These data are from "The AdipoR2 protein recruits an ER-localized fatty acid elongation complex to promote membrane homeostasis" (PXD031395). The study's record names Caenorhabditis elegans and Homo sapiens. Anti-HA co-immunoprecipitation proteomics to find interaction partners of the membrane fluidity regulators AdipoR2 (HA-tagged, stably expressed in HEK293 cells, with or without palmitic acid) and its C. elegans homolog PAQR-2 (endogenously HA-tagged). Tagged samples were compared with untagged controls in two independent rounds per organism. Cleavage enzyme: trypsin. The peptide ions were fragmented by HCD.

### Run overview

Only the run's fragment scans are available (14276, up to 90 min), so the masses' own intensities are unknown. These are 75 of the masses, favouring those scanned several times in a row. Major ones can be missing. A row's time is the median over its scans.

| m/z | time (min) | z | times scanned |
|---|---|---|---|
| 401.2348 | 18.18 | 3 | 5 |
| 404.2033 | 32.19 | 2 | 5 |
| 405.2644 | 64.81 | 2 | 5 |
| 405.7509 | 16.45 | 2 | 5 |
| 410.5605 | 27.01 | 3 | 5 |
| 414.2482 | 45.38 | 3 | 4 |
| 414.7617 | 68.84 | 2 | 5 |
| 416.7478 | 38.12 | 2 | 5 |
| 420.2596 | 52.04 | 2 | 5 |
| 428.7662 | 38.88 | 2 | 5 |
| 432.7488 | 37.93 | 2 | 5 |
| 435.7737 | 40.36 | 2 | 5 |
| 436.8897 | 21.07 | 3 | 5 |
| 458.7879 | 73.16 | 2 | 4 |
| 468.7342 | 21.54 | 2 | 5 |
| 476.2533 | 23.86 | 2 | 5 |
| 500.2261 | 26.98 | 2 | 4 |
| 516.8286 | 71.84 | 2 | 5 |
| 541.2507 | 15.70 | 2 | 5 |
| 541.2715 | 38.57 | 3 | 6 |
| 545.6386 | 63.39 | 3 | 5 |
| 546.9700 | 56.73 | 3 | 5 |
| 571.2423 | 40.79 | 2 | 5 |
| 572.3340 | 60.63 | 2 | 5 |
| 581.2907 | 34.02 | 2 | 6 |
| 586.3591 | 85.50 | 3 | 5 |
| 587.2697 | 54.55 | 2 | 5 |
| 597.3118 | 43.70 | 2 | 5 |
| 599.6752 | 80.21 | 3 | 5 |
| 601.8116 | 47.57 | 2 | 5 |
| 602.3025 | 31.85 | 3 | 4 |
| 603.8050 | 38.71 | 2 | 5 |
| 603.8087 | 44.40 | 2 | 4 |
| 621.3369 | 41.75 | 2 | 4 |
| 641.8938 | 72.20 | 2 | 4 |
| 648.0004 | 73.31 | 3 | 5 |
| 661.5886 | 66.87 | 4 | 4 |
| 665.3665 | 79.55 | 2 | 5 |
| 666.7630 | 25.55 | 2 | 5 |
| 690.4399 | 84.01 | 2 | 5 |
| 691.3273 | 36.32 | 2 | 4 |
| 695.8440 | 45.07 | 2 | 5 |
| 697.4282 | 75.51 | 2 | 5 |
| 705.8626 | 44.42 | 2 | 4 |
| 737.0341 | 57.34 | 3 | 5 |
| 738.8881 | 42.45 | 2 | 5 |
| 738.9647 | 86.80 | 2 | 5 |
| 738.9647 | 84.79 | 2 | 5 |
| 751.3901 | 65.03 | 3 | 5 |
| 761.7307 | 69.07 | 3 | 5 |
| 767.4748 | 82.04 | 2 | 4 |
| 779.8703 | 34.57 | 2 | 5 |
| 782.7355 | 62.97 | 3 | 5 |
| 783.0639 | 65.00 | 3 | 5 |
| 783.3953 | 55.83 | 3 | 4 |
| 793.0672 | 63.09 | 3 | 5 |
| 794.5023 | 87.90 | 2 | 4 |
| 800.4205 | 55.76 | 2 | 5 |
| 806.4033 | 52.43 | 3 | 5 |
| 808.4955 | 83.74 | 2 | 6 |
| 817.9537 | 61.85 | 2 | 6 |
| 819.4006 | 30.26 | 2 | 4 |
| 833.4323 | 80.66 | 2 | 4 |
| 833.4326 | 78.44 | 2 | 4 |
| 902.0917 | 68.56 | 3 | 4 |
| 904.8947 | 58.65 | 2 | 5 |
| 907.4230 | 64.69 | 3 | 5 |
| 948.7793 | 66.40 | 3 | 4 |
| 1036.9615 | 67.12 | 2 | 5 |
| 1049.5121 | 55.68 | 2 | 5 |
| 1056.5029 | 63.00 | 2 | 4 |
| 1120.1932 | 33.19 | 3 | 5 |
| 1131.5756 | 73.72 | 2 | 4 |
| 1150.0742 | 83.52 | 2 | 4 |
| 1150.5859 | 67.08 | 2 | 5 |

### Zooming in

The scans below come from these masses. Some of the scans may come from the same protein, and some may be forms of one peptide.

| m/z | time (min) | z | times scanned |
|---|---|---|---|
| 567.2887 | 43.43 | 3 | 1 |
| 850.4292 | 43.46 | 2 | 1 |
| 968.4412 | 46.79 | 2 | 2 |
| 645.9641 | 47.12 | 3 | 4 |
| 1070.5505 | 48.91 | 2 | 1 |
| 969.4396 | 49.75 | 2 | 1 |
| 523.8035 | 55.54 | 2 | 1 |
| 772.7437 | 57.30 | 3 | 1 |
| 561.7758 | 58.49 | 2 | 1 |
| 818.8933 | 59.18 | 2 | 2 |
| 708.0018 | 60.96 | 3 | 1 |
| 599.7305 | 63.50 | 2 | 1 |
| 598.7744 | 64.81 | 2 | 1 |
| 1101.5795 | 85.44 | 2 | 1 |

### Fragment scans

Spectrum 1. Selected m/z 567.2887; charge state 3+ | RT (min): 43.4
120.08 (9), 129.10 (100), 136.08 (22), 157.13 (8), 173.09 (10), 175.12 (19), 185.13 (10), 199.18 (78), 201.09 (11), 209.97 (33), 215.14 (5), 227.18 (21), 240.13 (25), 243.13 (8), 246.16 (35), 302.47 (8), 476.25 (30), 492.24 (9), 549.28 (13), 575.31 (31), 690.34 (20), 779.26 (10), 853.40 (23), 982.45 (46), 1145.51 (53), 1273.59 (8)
Matches:
#1 ILAEKYEYDVTEAR (99%)
Source protein: Elongation factor 2 (eef-2, P29691, Caenorhabditis elegans)
Fragment ions: 136.08 -> imm Y; 157.13 -> int(LA-CO); 173.09 -> int(AE-CO); 175.12 -> y1; 185.13 -> int(LA); 199.18 -> a2; 201.09 -> int(AE); 227.18 -> b2; 246.16 -> y2; 476.25 -> y4; 492.24 -> int(AEKY); 575.31 -> y5; 690.34 -> y6; 853.40 -> y7; 982.45 -> y8; 1145.51 -> y9; 1273.59 -> y10

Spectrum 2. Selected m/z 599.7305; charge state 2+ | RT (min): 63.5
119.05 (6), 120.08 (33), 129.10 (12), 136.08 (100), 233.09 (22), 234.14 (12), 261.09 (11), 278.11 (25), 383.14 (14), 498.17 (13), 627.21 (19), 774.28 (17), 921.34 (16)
Matches:
#1 YNFFEDC(mmts)SK (99%)
Source protein: T-complex protein 1 subunit eta (cct-7, Q9TZS5, Caenorhabditis elegans)
Fragment ions: 120.08 -> imm F; 129.10 -> y1-H2O; 136.08 -> imm Y; 234.14 -> y2; 261.09 -> b2-NH3; 278.11 -> b2; 383.14 -> y3; 498.17 -> y4; 627.21 -> y5; 774.28 -> y6; 921.34 -> y7

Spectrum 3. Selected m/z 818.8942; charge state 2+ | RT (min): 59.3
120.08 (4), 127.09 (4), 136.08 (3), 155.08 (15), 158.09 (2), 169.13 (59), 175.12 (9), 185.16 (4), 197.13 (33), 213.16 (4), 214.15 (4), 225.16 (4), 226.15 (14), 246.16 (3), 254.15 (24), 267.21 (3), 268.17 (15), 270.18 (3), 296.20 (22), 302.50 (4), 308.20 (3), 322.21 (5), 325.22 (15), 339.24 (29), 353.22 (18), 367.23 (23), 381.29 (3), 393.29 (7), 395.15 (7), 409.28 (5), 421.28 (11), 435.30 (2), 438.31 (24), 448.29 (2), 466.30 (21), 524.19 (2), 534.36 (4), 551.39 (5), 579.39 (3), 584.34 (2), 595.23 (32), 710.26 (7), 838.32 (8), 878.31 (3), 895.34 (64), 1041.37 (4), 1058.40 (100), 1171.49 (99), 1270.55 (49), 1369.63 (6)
Matches:
#1 LGPVVIYGQDAEC(mmts)AR (99%)
Source protein: Large ribosomal subunit protein uL4 (rpl-4, O02056, Caenorhabditis elegans)
Fragment ions: 127.09 -> int(GP-CO); 136.08 -> imm Y; 155.08 -> int(GP); 158.09 -> y1-NH3; 169.13 -> int(PV-CO); 175.12 -> y1; 185.16 -> int(VI-CO); 197.13 -> int(PV); 213.16 -> int(VI); 246.16 -> y2; 254.15 -> int(GPV); 268.17 -> b3; 296.20 -> int(PVV); 339.24 -> a4; 353.22 -> int(GPVV); 367.23 -> b4; 395.15 -> y3; 409.28 -> int(PVVI); 438.31 -> a5; 448.29 -> b5-H2O; 466.30 -> b5; 524.19 -> y4; 551.39 -> a6; 579.39 -> b6; 595.23 -> y5; 710.26 -> y6; 838.32 -> y7; 878.31 -> y8-NH3; 895.34 -> y8; 1041.37 -> y9-NH3; 1058.40 -> y9; 1171.49 -> y10; 1270.55 -> y11; 1369.63 -> y12

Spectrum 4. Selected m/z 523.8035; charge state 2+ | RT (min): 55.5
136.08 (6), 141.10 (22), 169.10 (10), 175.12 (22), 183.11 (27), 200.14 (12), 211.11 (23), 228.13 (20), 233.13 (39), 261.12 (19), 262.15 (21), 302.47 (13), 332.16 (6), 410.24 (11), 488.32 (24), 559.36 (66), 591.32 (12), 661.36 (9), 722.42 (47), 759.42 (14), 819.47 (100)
Matches:
#1 LNPYASILR (99%)
Source protein: Large ribosomal subunit protein uL4 (rpl-4, O02056, Caenorhabditis elegans)
Fragment ions: 136.08 -> imm Y; 175.12 -> y1; 200.14 -> a2; 211.11 -> b2-NH3; 228.13 -> b2; 233.13 -> int(PY-CO); 261.12 -> int(PY); 332.16 -> int(PYA); 410.24 -> y7^2; 488.32 -> y4; 559.36 -> y5; 722.42 -> y6; 819.47 -> y7

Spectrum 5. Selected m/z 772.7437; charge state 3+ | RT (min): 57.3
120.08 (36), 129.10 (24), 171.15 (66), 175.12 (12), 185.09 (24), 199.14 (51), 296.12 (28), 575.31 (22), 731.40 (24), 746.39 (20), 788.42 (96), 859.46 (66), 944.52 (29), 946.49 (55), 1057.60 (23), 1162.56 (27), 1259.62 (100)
Matches:
#1 VVLDKQNFLPSESAGGVELSAR (90%)
Source protein: V-type proton ATPase subunit E (vha-8, Q95X44, Caenorhabditis elegans)
Fragment ions: 120.08 -> imm F; 171.15 -> a2; 175.12 -> y1; 185.09 -> int(PS); 199.14 -> b2; 575.31 -> y5; 731.40 -> y7; 788.42 -> y8; 859.46 -> y9; 944.52 -> b8; 946.49 -> y10; 1057.60 -> b9; 1162.56 -> y12; 1259.62 -> y13

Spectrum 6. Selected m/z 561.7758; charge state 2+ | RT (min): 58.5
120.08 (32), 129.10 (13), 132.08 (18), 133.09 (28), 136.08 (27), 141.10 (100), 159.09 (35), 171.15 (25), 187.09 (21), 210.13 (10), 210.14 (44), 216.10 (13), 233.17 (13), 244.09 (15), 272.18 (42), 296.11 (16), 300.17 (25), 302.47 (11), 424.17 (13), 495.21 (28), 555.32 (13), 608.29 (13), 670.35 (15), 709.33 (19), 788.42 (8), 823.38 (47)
Matches:
#1 LWNTLAQC(mmts)K (99%)
Source protein: Small ribosomal subunit protein RACK1 (rack-1, Q21215, Caenorhabditis elegans)
Fragment ions: 129.10 -> y1-H2O; 159.09 -> imm W; 272.18 -> a2; 296.11 -> y2; 300.17 -> b2; 424.17 -> y3; 495.21 -> y4; 608.29 -> y5; 709.33 -> y6; 823.38 -> y7

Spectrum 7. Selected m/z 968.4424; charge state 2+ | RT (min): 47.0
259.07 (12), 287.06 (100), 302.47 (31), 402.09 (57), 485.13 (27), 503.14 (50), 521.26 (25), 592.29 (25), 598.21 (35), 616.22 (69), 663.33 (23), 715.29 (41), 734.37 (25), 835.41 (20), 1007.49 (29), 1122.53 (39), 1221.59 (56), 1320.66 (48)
Matches:
#1 C(mmts)HDTLVVDTATAAATSGEK (99%)
Source protein: Ubiquitin-like protein 1-ribosomal protein eS31 fusion protein (rps-27A, P37165, Caenorhabditis elegans)
Fragment ions: 259.07 -> a2; 287.06 -> b2; 402.09 -> b3; 485.13 -> b4-H2O; 503.14 -> b4; 521.26 -> y5; 592.29 -> y6; 598.21 -> b5-H2O; 616.22 -> b5; 663.33 -> y7; 715.29 -> b6; 734.37 -> y8; 835.41 -> y9; 1007.49 -> y11; 1122.53 -> y12; 1221.59 -> y13; 1320.66 -> y14

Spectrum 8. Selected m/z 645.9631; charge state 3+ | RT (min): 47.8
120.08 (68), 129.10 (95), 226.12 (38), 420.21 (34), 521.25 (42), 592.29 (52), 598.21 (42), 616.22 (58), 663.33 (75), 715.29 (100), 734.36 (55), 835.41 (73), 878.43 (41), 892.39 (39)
Same neutral mass as scan 7, at another charge. Recurring here: scan 7's b5, b6, y5, y6, y7, y8 and y9.
Matches:
#1 C(mmts)HDTLVVDTATAAATSGEK (90%)
Source protein: Ubiquitin-like protein 1-ribosomal protein eS31 fusion protein (rps-27A, P37165, Caenorhabditis elegans)
Fragment ions: 129.10 -> y1-H2O; 420.21 -> y4; 521.25 -> y5; 592.29 -> y6; 598.21 -> b5-H2O; 616.22 -> b5; 663.33 -> y7; 715.29 -> b6; 734.36 -> y8; 835.41 -> y9

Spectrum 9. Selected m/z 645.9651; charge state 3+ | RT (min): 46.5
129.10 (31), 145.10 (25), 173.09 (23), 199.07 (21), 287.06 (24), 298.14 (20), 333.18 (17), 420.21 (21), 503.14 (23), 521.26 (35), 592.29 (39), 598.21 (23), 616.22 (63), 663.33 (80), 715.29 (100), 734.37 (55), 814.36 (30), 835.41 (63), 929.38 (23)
Same neutral mass as scan 7, in a different charge state and at about the same time. The peaks in common include scan 7's b4, b5, b6, y5, y6, y7, y8 and y9.
Matches:
#1 C(mmts)HDTLVVDTATAAATSGEK (99%)
Source protein: Ubiquitin-like protein 1-ribosomal protein eS31 fusion protein (rps-27A, P37165, Caenorhabditis elegans)
Fragment ions: 129.10 -> y1-H2O; 145.10 -> int(TA-CO); 173.09 -> int(TA); 287.06 -> b2; 333.18 -> y3; 420.21 -> y4; 503.14 -> b4; 521.26 -> y5; 592.29 -> y6; 598.21 -> b5-H2O; 616.22 -> b5; 663.33 -> y7; 715.29 -> b6; 734.37 -> y8; 814.36 -> b7; 835.41 -> y9; 929.38 -> b8

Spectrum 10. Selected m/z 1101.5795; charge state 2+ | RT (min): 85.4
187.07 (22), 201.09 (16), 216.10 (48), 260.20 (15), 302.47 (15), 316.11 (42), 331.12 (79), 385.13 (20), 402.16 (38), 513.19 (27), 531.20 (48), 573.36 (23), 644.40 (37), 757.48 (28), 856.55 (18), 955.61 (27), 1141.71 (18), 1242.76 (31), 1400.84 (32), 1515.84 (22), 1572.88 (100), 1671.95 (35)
Matches:
#1 SQDAEVGDGTTSVVVLAAEILK (99%)
Source protein: T-complex protein 1 subunit eta (cct-7, Q9TZS5, Caenorhabditis elegans)
Fragment ions: 187.07 -> int(DA); 201.09 -> int(AE); 216.10 -> b2; 260.20 -> y2; 316.11 -> int(DAE); 331.12 -> b3; 385.13 -> b4-NH3; 402.16 -> b4; 513.19 -> b5-H2O; 531.20 -> b5; 573.36 -> y5; 644.40 -> y6; 757.48 -> y7; 856.55 -> y8; 955.61 -> y9; 1141.71 -> y11; 1242.76 -> y12; 1400.84 -> y14; 1572.88 -> y16; 1671.95 -> y17

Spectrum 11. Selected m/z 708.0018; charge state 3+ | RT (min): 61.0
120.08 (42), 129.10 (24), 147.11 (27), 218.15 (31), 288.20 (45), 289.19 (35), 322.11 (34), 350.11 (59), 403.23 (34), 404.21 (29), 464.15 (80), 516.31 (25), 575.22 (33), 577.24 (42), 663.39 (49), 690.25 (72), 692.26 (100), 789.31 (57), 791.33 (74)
Matches: no confident match

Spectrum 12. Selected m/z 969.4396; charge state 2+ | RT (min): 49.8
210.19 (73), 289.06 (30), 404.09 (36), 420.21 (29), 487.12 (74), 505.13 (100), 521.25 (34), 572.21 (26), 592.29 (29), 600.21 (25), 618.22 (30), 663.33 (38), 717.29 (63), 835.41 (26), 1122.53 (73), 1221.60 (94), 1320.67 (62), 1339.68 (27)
Compared with scan 9, the neutral mass is about 1.99 Da heavier. Recurring here: that scan's y4, y5, y6, y7 and y9. Shifted by that mass: that scan's b2 to 289.06, b4 to 505.13, b5 to 618.22, b6 to 717.29.
Matches:
#1 C(triox)HDTLVVDTATAAATSGEK (90%)
Source protein: Ubiquitin-like protein 1-ribosomal protein eS31 fusion protein (rps-27A, P37165, Caenorhabditis elegans)
Fragment ions: 289.06 -> b2; 404.09 -> b3; 420.21 -> y4; 487.12 -> b4-H2O; 505.13 -> b4; 521.25 -> y5; 592.29 -> y6; 600.21 -> b5-H2O; 618.22 -> b5; 663.33 -> y7; 717.29 -> b6; 835.41 -> y9; 1122.53 -> y12; 1221.60 -> y13; 1320.67 -> y14

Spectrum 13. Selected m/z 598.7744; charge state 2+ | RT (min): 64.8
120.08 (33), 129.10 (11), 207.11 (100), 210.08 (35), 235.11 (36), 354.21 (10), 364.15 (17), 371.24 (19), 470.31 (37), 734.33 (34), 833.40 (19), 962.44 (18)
Matches:
#1 SFEVC(mmts)DVPVR (99%)
Source protein: Probable coatomer subunit beta' (copb-2, Q20168, Caenorhabditis elegans)
Fragment ions: 120.08 -> imm F; 207.11 -> a2; 235.11 -> b2; 354.21 -> y3-NH3; 364.15 -> b3; 371.24 -> y3; 470.31 -> y4; 734.33 -> y6; 833.40 -> y7; 962.44 -> y8

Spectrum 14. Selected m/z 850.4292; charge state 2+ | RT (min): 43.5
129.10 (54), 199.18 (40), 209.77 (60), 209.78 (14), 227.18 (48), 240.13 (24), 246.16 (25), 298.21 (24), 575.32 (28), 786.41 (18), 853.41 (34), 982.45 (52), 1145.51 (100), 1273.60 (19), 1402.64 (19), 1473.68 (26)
The same neutral mass as scan 1, in a different charge state and at about the same time. Shared peaks include that scan's b2, y2, y5, y7, y8, y9 and y10.
Matches:
#1 ILAEKYEYDVTEAR (99%)
Source protein: Elongation factor 2 (eef-2, P29691, Caenorhabditis elegans)
Fragment ions: 199.18 -> a2; 227.18 -> b2; 246.16 -> y2; 298.21 -> b3; 575.32 -> y5; 853.41 -> y7; 982.45 -> y8; 1145.51 -> y9; 1273.60 -> y10; 1402.64 -> y11; 1473.68 -> y12

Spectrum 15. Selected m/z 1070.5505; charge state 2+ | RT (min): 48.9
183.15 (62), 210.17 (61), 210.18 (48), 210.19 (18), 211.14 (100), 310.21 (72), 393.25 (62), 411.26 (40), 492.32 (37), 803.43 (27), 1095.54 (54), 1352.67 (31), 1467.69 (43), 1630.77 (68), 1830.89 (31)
Matches:
#1 PLVTVYDEKYEATQSQIR (90%)
Source protein: Large ribosomal subunit protein uL4 (rpl-4, O02056, Caenorhabditis elegans)
Fragment ions: 183.15 -> a2; 211.14 -> b2; 310.21 -> b3; 393.25 -> b4-H2O; 411.26 -> b4; 492.32 -> b5-H2O; 803.43 -> y7; 1095.54 -> y9; 1352.67 -> y11; 1467.69 -> y12; 1630.77 -> y13; 1830.89 -> y15

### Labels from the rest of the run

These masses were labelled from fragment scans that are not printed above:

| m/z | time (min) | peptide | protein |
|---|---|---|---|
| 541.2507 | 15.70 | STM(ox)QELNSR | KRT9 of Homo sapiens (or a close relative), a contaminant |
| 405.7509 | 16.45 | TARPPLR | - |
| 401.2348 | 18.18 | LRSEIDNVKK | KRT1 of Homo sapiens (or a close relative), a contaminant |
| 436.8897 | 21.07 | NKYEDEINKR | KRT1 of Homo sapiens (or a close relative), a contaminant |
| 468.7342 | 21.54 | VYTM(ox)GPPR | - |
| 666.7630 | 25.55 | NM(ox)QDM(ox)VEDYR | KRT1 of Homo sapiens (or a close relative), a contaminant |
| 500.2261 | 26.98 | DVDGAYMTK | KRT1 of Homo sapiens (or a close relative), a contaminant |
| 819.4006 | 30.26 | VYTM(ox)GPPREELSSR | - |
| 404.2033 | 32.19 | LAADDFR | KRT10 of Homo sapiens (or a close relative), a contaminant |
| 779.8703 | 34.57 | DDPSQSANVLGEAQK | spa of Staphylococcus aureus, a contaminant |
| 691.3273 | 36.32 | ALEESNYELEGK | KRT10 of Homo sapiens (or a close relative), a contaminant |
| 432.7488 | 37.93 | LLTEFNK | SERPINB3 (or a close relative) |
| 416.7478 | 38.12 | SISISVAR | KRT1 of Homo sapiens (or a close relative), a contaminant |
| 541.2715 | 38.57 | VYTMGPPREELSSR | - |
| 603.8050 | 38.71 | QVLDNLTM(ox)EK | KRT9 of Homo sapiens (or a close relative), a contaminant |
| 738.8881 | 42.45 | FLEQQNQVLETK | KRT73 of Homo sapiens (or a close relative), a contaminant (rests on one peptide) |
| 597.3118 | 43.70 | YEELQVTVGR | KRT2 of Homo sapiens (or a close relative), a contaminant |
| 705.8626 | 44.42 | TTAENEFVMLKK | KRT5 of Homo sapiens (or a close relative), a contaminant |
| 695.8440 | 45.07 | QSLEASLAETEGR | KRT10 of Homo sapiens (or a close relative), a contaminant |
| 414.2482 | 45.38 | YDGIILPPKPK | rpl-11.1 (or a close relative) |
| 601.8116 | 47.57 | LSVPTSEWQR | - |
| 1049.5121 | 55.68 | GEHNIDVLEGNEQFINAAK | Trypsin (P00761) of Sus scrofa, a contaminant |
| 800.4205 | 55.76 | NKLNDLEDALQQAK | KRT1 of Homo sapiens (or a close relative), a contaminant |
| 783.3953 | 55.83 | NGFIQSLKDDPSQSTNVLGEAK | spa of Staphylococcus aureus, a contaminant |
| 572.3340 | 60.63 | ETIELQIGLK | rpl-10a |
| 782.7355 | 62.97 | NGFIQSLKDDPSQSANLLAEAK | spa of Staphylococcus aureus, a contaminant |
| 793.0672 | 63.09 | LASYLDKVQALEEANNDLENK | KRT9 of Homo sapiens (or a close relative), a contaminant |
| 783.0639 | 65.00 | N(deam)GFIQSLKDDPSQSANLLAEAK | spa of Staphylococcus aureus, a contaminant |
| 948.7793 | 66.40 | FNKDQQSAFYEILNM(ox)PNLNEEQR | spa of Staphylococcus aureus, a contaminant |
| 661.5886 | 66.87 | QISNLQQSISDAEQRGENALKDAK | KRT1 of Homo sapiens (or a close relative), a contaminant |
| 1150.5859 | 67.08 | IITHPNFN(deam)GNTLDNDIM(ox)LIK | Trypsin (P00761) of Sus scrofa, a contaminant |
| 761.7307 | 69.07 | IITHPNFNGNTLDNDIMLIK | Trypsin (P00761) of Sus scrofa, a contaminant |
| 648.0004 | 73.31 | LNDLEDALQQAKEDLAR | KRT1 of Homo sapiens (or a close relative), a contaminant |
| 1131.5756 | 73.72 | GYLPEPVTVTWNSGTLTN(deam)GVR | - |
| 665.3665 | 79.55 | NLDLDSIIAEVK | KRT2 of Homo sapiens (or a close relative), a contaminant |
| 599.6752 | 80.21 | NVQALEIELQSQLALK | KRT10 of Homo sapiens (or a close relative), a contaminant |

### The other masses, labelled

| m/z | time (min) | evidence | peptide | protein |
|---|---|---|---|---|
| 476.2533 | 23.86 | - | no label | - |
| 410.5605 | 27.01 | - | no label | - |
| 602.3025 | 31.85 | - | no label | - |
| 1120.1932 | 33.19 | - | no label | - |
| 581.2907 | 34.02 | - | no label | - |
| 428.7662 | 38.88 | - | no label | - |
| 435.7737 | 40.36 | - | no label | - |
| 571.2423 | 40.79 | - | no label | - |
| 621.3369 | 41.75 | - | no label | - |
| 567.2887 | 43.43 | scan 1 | ILAEKYEYDVTEAR | eef-2 |
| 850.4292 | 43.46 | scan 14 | ILAEKYEYDVTEAR | eef-2 |
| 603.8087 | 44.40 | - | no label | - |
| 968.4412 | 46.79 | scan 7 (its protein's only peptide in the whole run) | C(mmts)HDTLVVDTATAAATSGEK | rps-27A (rests on one peptide) |
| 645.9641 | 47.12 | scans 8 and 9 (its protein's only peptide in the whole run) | C(mmts)HDTLVVDTATAAATSGEK | rps-27A (rests on one peptide) |
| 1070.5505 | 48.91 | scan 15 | PLVTVYDEKYEATQSQIR | rpl-4 |
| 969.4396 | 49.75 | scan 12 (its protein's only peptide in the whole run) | C(triox)HDTLVVDTATAAATSGEK | rps-27A (rests on one peptide) |
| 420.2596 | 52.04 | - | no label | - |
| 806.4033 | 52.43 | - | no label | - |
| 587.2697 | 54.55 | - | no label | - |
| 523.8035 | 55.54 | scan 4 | LNPYASILR | rpl-4 |
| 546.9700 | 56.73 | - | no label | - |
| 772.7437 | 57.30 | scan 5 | VVLDKQNFLPSESAGGVELSAR | vha-8 |
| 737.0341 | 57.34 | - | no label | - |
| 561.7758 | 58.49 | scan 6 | LWNTLAQC(mmts)K | rack-1 |
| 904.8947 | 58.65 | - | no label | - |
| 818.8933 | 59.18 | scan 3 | LGPVVIYGQDAEC(mmts)AR | rpl-4 |
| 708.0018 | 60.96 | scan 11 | no label | - |
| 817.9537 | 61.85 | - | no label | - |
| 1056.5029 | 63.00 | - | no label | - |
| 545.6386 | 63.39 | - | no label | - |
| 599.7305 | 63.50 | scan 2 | YNFFEDC(mmts)SK | cct-7 |
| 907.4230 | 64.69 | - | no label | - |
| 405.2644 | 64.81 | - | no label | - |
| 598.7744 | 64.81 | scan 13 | SFEVC(mmts)DVPVR | copb-2 |
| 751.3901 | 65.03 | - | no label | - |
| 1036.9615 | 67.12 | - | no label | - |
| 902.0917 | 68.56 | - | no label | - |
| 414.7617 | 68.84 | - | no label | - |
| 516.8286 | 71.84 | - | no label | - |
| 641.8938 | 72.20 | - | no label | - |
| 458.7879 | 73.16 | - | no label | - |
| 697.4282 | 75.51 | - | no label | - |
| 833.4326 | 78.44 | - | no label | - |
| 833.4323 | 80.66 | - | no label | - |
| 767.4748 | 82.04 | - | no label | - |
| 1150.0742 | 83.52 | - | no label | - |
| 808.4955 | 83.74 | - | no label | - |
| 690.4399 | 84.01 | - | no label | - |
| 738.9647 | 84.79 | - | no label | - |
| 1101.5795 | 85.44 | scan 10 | SQDAEVGDGTTSVVVLAAEILK | cct-7 |
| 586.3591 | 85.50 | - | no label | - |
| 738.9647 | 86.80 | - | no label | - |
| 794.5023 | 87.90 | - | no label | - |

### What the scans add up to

- Scans 2 and 10: 2 peptides of T-complex protein 1 subunit eta (cct-7, Q9TZS5, Caenorhabditis elegans). These scans cover residues 85-106 and 356-364 of its 535 residues.
- Scans 3, 4 and 15: 3 peptides of Large ribosomal subunit protein uL4 (rpl-4, O02056, Caenorhabditis elegans). These scans cover residues 5-22, 204-218 and 328-336 of its 345 residues.